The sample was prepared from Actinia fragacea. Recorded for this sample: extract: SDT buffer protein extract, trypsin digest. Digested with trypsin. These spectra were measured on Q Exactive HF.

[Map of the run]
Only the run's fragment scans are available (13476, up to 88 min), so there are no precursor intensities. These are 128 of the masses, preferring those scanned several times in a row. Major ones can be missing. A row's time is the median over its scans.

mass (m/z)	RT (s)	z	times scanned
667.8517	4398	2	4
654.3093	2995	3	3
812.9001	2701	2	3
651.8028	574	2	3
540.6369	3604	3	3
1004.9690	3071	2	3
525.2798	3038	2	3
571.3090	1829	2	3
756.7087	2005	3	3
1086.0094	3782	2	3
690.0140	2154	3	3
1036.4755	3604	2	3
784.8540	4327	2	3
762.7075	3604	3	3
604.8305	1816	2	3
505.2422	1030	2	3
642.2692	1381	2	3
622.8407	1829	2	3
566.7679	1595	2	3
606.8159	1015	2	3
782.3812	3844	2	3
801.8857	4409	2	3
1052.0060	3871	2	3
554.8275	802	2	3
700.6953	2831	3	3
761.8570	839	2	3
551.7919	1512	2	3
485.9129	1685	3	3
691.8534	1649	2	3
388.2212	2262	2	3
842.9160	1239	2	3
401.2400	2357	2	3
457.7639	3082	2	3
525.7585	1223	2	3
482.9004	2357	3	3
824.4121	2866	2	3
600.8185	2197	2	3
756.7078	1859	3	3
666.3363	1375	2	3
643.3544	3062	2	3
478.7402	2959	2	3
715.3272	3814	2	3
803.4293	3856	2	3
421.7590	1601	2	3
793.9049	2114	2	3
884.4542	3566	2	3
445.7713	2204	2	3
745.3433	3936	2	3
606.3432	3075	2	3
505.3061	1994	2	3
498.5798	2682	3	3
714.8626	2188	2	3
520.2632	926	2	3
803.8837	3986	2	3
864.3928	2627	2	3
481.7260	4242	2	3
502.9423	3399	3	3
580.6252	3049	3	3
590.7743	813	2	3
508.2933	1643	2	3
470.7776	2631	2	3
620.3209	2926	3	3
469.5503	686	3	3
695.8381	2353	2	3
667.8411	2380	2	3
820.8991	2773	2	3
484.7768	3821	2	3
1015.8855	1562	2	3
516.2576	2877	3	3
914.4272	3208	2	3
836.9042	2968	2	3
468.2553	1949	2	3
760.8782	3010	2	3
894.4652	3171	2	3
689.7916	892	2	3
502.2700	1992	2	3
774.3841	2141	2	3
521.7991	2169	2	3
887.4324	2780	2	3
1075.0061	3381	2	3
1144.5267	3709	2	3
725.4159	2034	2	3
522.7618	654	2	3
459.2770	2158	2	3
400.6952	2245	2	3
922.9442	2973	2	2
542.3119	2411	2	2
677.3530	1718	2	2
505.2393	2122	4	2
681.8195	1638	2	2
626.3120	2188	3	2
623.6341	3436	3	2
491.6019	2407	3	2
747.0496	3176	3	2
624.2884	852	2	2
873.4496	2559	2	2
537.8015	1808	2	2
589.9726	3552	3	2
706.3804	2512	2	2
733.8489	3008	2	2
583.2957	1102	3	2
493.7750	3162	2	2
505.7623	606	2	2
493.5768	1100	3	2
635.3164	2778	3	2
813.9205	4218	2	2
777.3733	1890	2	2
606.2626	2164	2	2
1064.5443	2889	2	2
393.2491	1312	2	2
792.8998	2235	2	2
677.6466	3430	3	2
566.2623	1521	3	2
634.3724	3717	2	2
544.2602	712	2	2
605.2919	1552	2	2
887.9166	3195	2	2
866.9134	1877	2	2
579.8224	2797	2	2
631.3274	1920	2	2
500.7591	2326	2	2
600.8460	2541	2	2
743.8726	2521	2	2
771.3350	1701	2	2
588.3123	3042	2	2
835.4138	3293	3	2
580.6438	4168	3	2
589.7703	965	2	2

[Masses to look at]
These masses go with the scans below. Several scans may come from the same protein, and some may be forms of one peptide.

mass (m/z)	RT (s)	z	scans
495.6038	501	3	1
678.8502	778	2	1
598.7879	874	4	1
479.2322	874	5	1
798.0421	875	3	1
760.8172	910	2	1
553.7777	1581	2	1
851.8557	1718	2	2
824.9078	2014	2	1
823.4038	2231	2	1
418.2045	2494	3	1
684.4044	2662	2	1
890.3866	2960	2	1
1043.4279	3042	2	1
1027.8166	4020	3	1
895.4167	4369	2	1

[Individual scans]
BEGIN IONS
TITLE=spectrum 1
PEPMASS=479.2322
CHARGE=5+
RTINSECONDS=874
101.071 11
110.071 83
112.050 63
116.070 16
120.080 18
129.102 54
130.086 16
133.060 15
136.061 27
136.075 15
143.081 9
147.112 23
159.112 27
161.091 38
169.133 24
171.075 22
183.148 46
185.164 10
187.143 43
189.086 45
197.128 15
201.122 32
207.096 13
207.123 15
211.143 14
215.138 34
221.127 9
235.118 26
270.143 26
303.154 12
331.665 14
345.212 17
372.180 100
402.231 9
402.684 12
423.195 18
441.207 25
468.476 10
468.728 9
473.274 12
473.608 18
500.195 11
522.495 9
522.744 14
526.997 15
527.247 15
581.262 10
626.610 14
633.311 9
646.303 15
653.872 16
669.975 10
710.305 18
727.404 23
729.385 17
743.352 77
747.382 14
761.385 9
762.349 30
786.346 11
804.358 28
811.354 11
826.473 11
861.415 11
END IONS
Best match: TSVPIQEHGVQSSTHPEHPHTS, 60%
Peak annotations: 207.096 (y2); 441.207 (y4); 804.358 (y7); 402.684 (y7(2+)); 669.975 (y18(3+)); 189.086 (b2); 423.195 (y4-H2O); 786.346 (y7-H2O); 171.075 (b2-H2O); 270.143 (b3-H2O); 161.091 (a2); 101.071 (Q immonium); 110.071 (H immonium)

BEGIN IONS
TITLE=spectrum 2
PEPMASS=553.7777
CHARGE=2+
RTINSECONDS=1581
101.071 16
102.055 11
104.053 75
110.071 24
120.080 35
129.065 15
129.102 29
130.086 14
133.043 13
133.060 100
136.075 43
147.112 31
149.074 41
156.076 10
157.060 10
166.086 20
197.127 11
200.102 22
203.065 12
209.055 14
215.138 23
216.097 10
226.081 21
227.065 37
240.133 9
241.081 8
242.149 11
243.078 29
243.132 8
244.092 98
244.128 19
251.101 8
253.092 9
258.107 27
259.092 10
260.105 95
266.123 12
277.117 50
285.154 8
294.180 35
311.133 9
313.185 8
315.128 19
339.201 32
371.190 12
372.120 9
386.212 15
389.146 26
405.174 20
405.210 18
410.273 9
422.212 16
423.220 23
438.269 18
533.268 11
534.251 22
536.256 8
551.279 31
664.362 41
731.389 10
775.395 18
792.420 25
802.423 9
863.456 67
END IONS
Best match: DQAQIQEFK, 99%
Peak annotations: 147.112 (y1); 294.180 (y2); 423.220 (y3); 551.279 (y4); 664.362 (y5); 792.420 (y6); 863.456 (y7); 244.092 (b2); 315.128 (b3); 129.102 (y1-H2O); 130.086 (y1-NH3); 405.210 (y3-H2O); 533.268 (y4-H2O); 534.251 (y4-NH3); 775.395 (y6-NH3); 226.081 (b2-H2O); 227.065 (b2-NH3); 216.097 (a2); 313.185 (AQI internal); 371.190 (IQE internal); 405.174 (QEF internal); 101.071 (Q immonium); 102.055 (E immonium); 120.080 (F immonium)

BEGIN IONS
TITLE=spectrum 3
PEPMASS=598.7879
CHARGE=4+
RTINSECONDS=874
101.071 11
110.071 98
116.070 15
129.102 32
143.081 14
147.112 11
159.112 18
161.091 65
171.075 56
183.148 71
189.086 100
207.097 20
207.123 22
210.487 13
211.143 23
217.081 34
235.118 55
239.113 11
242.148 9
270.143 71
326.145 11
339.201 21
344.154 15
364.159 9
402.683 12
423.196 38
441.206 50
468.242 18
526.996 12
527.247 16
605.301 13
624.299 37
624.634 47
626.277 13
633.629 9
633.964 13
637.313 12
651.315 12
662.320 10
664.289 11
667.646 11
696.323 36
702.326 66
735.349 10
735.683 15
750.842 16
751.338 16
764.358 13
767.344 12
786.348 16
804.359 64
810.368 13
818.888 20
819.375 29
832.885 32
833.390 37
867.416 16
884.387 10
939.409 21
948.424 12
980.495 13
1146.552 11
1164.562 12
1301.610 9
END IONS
Best match: TSVPIQEHGVQSSTHPEHPHTS, 90%
Peak annotations: 207.097 (y2); 344.154 (y3); 441.206 (y4); 804.359 (y7); 402.683 (y7(2+)); 750.842 (y14(2+)); 819.375 (y15(2+)); 702.326 (y19(3+)); 526.996 (y19(4+)); 735.349 (y20(3+)); 764.358 (y21(3+)); 189.086 (b2); 651.315 (b18(3+)); 326.145 (y3-H2O); 423.196 (y4-H2O); 786.348 (y7-H2O); 664.289 (y12-NH3(2+)); 810.368 (y15-H2O(2+)); 939.409 (y17-NH3(2+)); 171.075 (b2-H2O); 270.143 (b3-H2O); 161.091 (a2); 183.148 (PI-CO internal); 207.123 (HP-CO internal); 211.143 (PI internal); 235.118 (HP internal); 239.113 (TH internal); 242.148 (IQ internal); 339.201 (PIQ internal); 364.159 (HPE internal); 468.242 (PIQE internal); 605.301 (PIQEH internal); 662.320 (PIQEHG internal); 101.071 (Q immonium); 110.071 (H immonium); 527.247 (y19(4+) M+1); 735.683 (y20(3+) M+1); 751.338 (y14(2+) M+1)

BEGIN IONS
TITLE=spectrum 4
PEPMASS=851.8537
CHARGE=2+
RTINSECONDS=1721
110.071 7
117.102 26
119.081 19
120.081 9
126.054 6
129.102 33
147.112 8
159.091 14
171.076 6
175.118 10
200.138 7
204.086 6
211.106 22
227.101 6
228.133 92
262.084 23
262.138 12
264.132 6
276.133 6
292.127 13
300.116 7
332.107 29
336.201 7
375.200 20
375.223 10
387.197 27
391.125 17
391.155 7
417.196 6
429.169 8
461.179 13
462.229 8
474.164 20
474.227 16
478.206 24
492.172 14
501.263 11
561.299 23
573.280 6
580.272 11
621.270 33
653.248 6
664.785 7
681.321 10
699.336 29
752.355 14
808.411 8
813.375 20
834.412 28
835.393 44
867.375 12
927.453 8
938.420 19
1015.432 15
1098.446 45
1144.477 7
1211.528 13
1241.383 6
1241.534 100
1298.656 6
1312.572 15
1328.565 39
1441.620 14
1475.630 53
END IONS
Best match: unassigned

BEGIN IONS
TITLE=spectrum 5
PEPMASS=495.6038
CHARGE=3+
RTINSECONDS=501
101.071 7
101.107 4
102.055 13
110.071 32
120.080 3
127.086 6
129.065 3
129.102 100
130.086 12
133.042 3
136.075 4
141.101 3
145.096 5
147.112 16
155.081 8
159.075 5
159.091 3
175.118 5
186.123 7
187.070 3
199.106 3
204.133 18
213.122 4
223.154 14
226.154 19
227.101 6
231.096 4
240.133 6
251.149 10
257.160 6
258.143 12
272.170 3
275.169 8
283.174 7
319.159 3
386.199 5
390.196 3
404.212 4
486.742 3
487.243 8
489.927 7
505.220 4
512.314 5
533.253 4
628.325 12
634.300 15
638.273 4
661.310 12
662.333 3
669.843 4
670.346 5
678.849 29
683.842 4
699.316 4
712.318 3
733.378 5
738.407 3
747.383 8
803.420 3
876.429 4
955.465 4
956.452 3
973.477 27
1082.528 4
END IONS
Best match: KTGPKPELTEEQK, 99%
Peak annotations: 147.112 (y1); 275.169 (y2); 404.212 (y3); 533.253 (y4); 634.300 (y5); 747.383 (y6); 876.429 (y7); 973.477 (y8); 487.243 (y8(2+)); 628.325 (y11(2+)); 678.849 (y12(2+)); 512.314 (b5); 738.407 (b7); 669.843 (b12(2+)); 129.102 (y1-H2O); 130.086 (y1-NH3); 257.160 (y2-H2O); 258.143 (y2-NH3); 386.199 (y3-H2O); 955.465 (y8-H2O); 956.452 (y8-NH3); 213.122 (b2-NH3); 101.107 (a1); 489.927 (precursor-NH3(3+)); 283.174 (GPK internal); 699.316 (PELTEE internal); 101.071 (Q immonium); 102.055 (E immonium); 670.346 (b12(2+) M+1)

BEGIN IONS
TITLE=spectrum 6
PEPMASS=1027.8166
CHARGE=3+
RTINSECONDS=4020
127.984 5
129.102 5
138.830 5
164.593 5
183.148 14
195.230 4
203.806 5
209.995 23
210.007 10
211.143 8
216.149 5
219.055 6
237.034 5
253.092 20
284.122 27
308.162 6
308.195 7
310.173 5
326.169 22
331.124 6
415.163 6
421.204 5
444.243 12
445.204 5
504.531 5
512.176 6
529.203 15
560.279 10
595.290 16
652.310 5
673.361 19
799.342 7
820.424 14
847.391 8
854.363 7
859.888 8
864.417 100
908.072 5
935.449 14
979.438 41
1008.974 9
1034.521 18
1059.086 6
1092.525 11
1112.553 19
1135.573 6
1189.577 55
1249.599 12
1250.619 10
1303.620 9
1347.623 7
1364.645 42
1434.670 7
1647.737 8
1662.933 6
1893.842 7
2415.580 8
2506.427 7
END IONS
Best match: HDPPLLFDVTNDPGEMNPIDPSNQQYK, 99%
Peak annotations: 310.173 (y2); 864.417 (y7); 979.438 (y8); 1092.525 (y9); 1189.577 (y10); 595.290 (y10(2+)); 1303.620 (y11); 652.310 (y11(2+)); 1434.670 (y12); 253.092 (b2); 560.279 (b5); 673.361 (b6); 820.424 (b7); 935.449 (b8); 1034.521 (b9); 1135.573 (b10); 1249.599 (b11); 1364.645 (b12); 1647.737 (b15); 129.102 (y1-H2O); 421.204 (y3-NH3); 847.391 (y7-NH3); 1347.623 (b12-NH3); 183.148 (PL-CO internal); 211.143 (PL internal); 284.122 (PGE internal); 308.195 (PPL internal); 326.169 (PID internal); 331.124 (TND internal); 415.163 (PGEM internal); 529.203 (PGEMN internal)

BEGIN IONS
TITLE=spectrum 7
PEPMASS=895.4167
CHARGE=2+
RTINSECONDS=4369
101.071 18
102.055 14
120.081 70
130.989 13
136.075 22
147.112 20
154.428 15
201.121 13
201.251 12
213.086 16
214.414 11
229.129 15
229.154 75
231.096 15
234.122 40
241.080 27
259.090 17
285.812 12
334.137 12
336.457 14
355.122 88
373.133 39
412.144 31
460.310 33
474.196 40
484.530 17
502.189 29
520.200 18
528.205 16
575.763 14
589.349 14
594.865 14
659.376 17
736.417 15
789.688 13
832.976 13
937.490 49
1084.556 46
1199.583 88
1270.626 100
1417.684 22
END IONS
Best match: EENFADFSNFETLVK, 99%
Peak annotations: 147.112 (y1); 460.310 (y4); 589.349 (y5); 736.417 (y6); 937.490 (y8); 1084.556 (y9); 1199.583 (y10); 1270.626 (y11); 1417.684 (y12); 259.090 (b2); 373.133 (b3); 520.200 (b4); 229.154 (y2-NH3); 241.080 (b2-H2O); 355.122 (b3-H2O); 502.189 (b4-H2O); 102.055 (a1); 231.096 (a2); 334.137 (FAD internal); 120.081 (F immonium)

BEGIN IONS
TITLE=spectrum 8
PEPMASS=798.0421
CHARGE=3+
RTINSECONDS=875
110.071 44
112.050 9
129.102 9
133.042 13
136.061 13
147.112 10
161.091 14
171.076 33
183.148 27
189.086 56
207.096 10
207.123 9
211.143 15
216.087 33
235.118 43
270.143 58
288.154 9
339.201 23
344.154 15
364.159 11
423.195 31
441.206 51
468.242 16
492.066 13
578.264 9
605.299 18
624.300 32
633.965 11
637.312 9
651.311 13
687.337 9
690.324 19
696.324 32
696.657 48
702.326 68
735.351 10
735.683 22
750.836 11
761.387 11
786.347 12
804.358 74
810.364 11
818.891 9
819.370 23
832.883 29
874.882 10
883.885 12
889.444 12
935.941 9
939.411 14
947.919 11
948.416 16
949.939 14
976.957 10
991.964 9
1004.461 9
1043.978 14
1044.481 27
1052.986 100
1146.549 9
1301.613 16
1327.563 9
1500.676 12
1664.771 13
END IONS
Same neutral mass as scan 3, in a different charge state and at about the same time. The peaks in common include scan 3's y2, y3, y4, y7, y14(2+), y15(2+), y19(3+) and y20(3+).
Best match: TSVPIQEHGVQSSTHPEHPHTS, 90%
Peak annotations: 207.096 (y2); 344.154 (y3); 441.206 (y4); 578.264 (y5); 804.358 (y7); 1500.676 (y14); 750.836 (y14(2+)); 819.370 (y15(2+)); 883.885 (y16(2+)); 947.919 (y17(2+)); 1004.461 (y18(2+)); 1052.986 (y19(2+)); 702.326 (y19(3+)); 735.351 (y20(3+)); 189.086 (b2); 288.154 (b3); 423.195 (y4-H2O); 786.347 (y7-H2O); 1327.563 (y12-NH3); 810.364 (y15-H2O(2+)); 874.882 (y16-H2O(2+)); 939.411 (y17-NH3(2+)); 1043.978 (y19-H2O(2+)); 1044.481 (y19-NH3(2+)); 171.076 (b2-H2O); 270.143 (b3-H2O); 161.091 (a2); 183.148 (PI-CO internal); 207.123 (HP-CO internal); 211.143 (PI internal); 235.118 (HP internal); 339.201 (PIQ internal); 364.159 (HPE internal); 468.242 (PIQE internal); 605.299 (PIQEH internal); 110.071 (H immonium); 735.683 (y20(3+) M+1); 948.416 (y17(2+) M+1)

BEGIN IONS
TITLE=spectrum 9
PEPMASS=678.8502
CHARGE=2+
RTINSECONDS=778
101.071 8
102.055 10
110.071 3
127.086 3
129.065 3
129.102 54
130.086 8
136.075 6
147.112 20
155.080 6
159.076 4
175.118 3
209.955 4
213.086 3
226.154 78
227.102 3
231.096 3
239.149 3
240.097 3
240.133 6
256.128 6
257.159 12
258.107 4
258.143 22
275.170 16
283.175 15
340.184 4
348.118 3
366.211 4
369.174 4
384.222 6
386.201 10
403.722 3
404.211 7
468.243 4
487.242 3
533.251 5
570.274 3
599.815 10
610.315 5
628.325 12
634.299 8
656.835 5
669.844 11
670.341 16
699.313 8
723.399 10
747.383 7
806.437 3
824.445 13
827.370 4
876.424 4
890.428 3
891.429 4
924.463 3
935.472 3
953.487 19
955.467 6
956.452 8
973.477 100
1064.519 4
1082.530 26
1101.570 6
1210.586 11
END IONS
Compared with scan 5, this peptide measures about 128.10 Da lighter. Recurring here: scan 5's y3, y4, y5, y6, y7, y8, y8(2+) and y11(2+). Shifted by that mass: that scan's b7 to 610.315 (b6 here).
Best match: TGPKPELTEEQK, 90%
Peak annotations: 147.112 (y1); 275.170 (y2); 404.211 (y3); 533.251 (y4); 634.299 (y5); 747.383 (y6); 876.424 (y7); 973.477 (y8); 487.242 (y8(2+)); 1101.570 (y9); 599.815 (y10(2+)); 628.325 (y11(2+)); 159.076 (b2); 256.128 (b3); 384.222 (b4); 610.315 (b6); 723.399 (b7); 824.445 (b8); 953.487 (b9); 1082.530 (b10); 1210.586 (b11); 129.102 (y1-H2O); 130.086 (y1-NH3); 257.159 (y2-H2O); 258.143 (y2-NH3); 386.201 (y3-H2O); 955.467 (y8-H2O); 956.452 (y8-NH3); 366.211 (b4-H2O); 806.437 (b8-H2O); 403.722 (b8-H2O(2+)); 935.472 (b9-H2O); 468.243 (b9-H2O(2+)); 1064.519 (b10-H2O); 669.844 (precursor-H2O(2+)); 670.341 (precursor-NH3(2+)); 127.086 (GP-CO internal); 155.080 (GP internal); 213.086 (TE-H2O internal); 226.154 (PK internal); 227.102 (PE internal); 231.096 (TE internal); 240.097 (EQ-H2O internal); 258.107 (EQ internal); 283.175 (GPK internal); 340.184 (PEL internal); 570.274 (PELTE internal); 699.313 (PELTEE internal); 101.071 (Q immonium); 102.055 (E immonium)

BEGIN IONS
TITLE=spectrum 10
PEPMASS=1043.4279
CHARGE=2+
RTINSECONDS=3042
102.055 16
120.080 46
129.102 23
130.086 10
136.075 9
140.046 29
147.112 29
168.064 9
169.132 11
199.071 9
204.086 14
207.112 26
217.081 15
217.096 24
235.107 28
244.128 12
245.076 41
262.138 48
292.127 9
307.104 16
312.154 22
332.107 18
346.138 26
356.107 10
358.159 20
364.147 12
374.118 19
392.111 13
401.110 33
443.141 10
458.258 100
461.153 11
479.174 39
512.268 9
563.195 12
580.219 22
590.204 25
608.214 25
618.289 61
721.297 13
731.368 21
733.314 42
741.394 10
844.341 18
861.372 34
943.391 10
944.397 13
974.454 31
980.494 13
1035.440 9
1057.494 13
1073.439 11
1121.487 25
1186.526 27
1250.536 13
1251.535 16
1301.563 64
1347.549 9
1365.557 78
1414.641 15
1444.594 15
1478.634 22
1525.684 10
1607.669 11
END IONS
Best match: FSEDEIDEM(ox)LQDC(cam)PVDK, 90%
Peak annotations: 147.112 (y1); 262.138 (y2); 458.258 (y4); 618.289 (y5); 733.314 (y6); 861.372 (y7); 974.454 (y8); 1121.487 (y9); 1250.536 (y10); 1365.557 (y11); 1478.634 (y12); 1607.669 (y13); 235.107 (b2); 364.147 (b3); 479.174 (b4); 608.214 (b5); 721.297 (b6); 129.102 (y1-H2O); 130.086 (y1-NH3); 244.128 (y2-H2O); 844.341 (y7-NH3); 1057.494 (y9-CH4SO); 1186.526 (y10-CH4SO); 1301.563 (y11-CH4SO); 1347.549 (y11-H2O); 1414.641 (y12-CH4SO); 217.096 (b2-H2O); 346.138 (b3-H2O); 590.204 (b5-H2O); 207.112 (a2); 580.219 (a5); 199.071 (SE-H2O internal); 217.081 (SE internal); 245.076 (ED internal); 312.154 (PVD internal); 332.107 (SED internal); 356.107 (EDE-H2O internal); 358.159 (DEI internal); 374.118 (EDE internal); 392.111 (DEM(ox) internal); 102.055 (E immonium); 120.080 (F immonium); 1251.535 (y10 M+1)

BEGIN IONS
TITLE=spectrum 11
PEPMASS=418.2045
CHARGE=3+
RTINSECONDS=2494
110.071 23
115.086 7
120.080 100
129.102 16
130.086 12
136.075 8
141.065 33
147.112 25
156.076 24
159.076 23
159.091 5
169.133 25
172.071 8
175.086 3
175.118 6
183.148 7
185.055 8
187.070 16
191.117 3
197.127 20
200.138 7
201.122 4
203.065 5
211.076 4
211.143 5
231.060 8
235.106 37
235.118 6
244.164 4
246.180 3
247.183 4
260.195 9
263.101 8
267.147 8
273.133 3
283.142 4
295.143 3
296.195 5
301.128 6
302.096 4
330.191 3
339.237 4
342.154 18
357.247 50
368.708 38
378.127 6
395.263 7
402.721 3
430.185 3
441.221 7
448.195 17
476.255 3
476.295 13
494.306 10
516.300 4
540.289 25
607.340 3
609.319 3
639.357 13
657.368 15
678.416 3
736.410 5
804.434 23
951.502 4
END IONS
Best match: ADDFFYHPLK, 99%
Peak annotations: 147.112 (y1); 260.195 (y2); 357.247 (y3); 494.306 (y4); 657.368 (y5); 804.434 (y6); 402.721 (y6(2+)); 951.502 (y7); 476.255 (y7(2+)); 187.070 (b2); 302.096 (b3); 129.102 (y1-H2O); 130.086 (y1-NH3); 339.237 (y3-H2O); 476.295 (y4-H2O); 159.076 (a2); 183.148 (PL-CO internal); 203.065 (DD-CO internal); 211.143 (PL internal); 231.060 (DD internal); 235.106 (DF-CO internal); 235.118 (HP internal); 263.101 (DF internal); 267.147 (FF-CO internal); 273.133 (YH-CO internal); 295.143 (FF internal); 301.128 (YH internal); 378.127 (DDF internal); 448.195 (FYH internal); 110.071 (H immonium); 120.080 (F immonium); 136.075 (Y immonium)

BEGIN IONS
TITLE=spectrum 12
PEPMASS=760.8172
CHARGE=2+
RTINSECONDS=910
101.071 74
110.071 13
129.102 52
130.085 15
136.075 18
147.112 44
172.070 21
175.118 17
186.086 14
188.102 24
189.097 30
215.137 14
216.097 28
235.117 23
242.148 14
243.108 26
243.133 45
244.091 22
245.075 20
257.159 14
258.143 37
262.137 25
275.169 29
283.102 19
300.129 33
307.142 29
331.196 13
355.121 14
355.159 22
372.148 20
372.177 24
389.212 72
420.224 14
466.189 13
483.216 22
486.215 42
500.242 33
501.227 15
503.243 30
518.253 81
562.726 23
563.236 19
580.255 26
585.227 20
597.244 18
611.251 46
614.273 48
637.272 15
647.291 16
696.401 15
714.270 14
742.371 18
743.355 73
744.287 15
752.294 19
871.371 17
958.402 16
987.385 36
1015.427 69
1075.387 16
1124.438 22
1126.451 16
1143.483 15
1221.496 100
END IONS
Best match: NGQPHC(cam)LEC(cam)YDK, 99%
Peak annotations: 147.112 (y1); 262.137 (y2); 585.227 (y4); 714.270 (y5); 987.385 (y7); 1124.438 (y8); 562.726 (y8(2+)); 1221.496 (y9); 611.251 (y9(2+)); 172.070 (b2); 300.129 (b3); 129.102 (y1-H2O); 130.085 (y1-NH3); 283.102 (b3-NH3); 752.294 (precursor-NH3(2+)); 637.272 (PHC(cam)LE internal); 101.071 (Q immonium); 110.071 (H immonium); 136.075 (Y immonium)

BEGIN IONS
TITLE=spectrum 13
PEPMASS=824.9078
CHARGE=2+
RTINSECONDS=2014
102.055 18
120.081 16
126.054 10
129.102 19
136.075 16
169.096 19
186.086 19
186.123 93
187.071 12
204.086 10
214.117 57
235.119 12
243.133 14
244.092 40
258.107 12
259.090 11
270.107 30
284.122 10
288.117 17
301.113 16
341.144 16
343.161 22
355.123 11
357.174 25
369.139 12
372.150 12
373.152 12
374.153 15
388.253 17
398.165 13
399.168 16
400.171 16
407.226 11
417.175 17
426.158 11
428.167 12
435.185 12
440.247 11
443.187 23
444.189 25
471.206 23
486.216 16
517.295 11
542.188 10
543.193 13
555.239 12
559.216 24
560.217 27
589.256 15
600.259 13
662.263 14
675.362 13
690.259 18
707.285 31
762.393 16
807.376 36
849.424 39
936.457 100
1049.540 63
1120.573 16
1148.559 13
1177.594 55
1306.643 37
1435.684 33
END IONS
Best match: NVEEGALSSSSAEGLAK, 99%
Peak annotations: 388.253 (y4); 517.295 (y5); 675.362 (y7); 762.393 (y8); 849.424 (y9); 936.457 (y10); 1049.540 (y11); 1120.573 (y12); 1177.594 (y13); 1306.643 (y14); 1435.684 (y15); 214.117 (b2); 343.161 (b3); 600.259 (b6); 129.102 (y1-H2O); 186.123 (a2); 187.071 (EG internal); 258.107 (EGA internal); 259.090 (EE internal); 270.107 (SAE-H2O internal); 288.117 (SAE internal); 102.055 (E immonium)

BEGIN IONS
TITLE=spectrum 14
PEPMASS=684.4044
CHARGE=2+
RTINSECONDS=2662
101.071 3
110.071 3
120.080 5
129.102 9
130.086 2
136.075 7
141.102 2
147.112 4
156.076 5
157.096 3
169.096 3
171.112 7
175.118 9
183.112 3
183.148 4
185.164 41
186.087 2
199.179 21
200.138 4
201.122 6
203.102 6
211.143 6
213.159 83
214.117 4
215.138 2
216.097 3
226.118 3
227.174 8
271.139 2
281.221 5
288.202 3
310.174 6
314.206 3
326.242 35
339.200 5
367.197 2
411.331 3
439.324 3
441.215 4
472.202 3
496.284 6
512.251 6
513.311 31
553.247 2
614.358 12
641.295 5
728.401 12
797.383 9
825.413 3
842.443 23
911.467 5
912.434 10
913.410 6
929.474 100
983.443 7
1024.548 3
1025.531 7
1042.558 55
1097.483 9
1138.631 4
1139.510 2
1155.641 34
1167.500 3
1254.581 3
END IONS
Best match: no peptide assigned

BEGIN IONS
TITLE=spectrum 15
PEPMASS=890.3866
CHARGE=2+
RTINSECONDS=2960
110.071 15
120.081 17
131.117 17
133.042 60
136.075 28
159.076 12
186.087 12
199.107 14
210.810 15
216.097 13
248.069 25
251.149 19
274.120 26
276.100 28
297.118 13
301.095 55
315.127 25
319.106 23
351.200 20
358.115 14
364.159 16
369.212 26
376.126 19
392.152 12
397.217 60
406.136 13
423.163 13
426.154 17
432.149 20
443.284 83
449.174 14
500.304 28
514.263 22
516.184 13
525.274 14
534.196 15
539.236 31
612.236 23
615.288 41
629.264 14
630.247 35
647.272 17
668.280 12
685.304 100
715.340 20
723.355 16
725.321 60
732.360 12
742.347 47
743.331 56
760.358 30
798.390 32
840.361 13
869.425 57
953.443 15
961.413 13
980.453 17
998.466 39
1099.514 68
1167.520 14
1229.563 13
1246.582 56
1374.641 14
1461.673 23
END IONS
Best match: ASC(cam)SQFTEAIC(cam)QHLQ, 90%
Peak annotations: 397.217 (y3); 525.274 (y4); 685.304 (y5); 798.390 (y6); 869.425 (y7); 998.466 (y8); 1099.514 (y9); 1246.582 (y10); 1374.641 (y11); 1461.673 (y12); 159.076 (b2); 319.106 (b3); 406.136 (b4); 534.196 (b5); 668.280 (y5-NH3); 980.453 (y8-H2O); 1229.563 (y10-NH3); 301.095 (b3-H2O); 516.184 (b5-H2O); 216.097 (SQ internal); 248.069 (SC(cam) internal); 251.149 (HL internal); 274.120 (IC(cam) internal); 358.115 (C(cam)SQ-H2O internal); 376.126 (C(cam)SQ internal); 426.154 (C(cam)QH internal); 539.236 (IC(cam)QH internal); 110.071 (H immonium); 120.081 (F immonium); 133.042 (C(cam) immonium)

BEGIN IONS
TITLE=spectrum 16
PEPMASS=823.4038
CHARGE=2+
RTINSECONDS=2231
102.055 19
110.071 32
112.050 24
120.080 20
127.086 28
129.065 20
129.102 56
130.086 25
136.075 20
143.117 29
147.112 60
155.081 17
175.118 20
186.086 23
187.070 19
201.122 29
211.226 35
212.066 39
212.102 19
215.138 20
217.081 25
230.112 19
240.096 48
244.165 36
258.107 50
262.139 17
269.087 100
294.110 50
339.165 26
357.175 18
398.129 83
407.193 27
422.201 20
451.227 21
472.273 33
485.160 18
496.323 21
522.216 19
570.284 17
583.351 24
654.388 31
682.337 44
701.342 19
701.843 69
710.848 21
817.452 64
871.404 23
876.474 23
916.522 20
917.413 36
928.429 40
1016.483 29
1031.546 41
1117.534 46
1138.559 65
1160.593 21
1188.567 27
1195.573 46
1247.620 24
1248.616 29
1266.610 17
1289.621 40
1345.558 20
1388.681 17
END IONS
Best match: EQVTATVDESNPLDK, 99%
Peak annotations: 147.112 (y1); 262.139 (y2); 472.273 (y4); 917.413 (y8); 1016.483 (y9); 1117.534 (y10); 1188.567 (y11); 1289.621 (y12); 1388.681 (y13); 258.107 (b2); 357.175 (b3); 129.102 (y1-H2O); 130.086 (y1-NH3); 240.096 (b2-H2O); 339.165 (b3-H2O); 102.055 (a1); 230.112 (a2)

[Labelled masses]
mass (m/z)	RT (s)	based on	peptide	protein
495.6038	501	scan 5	KTGPKPELTEEQK	Caltractin (A0A6P8HEV8)
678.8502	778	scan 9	TGPKPELTEEQK	Caltractin (A0A6P8HEV8)
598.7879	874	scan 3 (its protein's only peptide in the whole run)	TSVPIQEHGVQSSTHPEHPHTS	Alpha-endosulfine-like (A0A6P8IBL8) (rests on one peptide)
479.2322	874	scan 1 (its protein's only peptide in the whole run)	TSVPIQEHGVQSSTHPEHPHTS (uncertain)	Alpha-endosulfine-like (A0A6P8IBL8), if the peptide is right (rests on one peptide)
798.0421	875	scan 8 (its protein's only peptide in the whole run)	TSVPIQEHGVQSSTHPEHPHTS	Alpha-endosulfine-like (A0A6P8IBL8) (rests on one peptide)
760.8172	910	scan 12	NGQPHC(cam)LEC(cam)YDK	Testin-like isoform X1 (A0A6P8IH80)
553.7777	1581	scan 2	DQAQIQEFK	Myosin regulatory light polypeptide 9-like (A0A6P8ILE7)
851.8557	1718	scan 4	unlabelled	-
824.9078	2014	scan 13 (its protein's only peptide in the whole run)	NVEEGALSSSSAEGLAK	Zinc finger ZZ-type and EF-hand domain-containing protein 1-like (A0A6P8IM40) (rests on one peptide)
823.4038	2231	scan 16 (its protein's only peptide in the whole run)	EQVTATVDESNPLDK	Sperm-associated antigen 17-like (A0A6P8ILX3) (rests on one peptide)
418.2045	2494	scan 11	ADDFFYHPLK	Uncharacterized protein LOC116287108 (A0A6P8HA61)
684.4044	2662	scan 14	unlabelled	-
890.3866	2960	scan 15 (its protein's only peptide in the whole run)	ASC(cam)SQFTEAIC(cam)QHLQ	Isocitrate dehydrogenase [NAD] subunit, mitochondrial (A0A6P8J9X2) (rests on one peptide)
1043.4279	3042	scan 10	FSEDEIDEM(ox)LQDC(cam)PVDK	Myosin regulatory light polypeptide 9-like (A0A6P8ILE7)
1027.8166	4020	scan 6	HDPPLLFDVTNDPGEMNPIDPSNQQYK	Uncharacterized protein LOC116287108 (A0A6P8HA61)
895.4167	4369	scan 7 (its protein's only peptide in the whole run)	EENFADFSNFETLVK	RalBP1-associated Eps domain-containing protein 1-like isoform X1 (A0A6P8ISF7) (rests on one peptide)

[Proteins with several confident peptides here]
- Scans 2 and 10: 2 peptides of Myosin regulatory light polypeptide 9-like (LOC116302469, A0A6P8ILE7, Actinia tenebrosa). These scans cover residues 26-34 and 134-150 of its 177 residues.
- Scans 5 and 9: 2 peptides of Caltractin (LOC116291872, A0A6P8HEV8, Actinia tenebrosa). These scans cover residues 18-30 of its 172 residues.
- Scans 6 and 11: 2 peptides of Uncharacterized protein LOC116287108 (LOC116287108, A0A6P8HA61, Actinia tenebrosa). These scans cover residues 823-832 and 1171-1197 of its 1256 residues.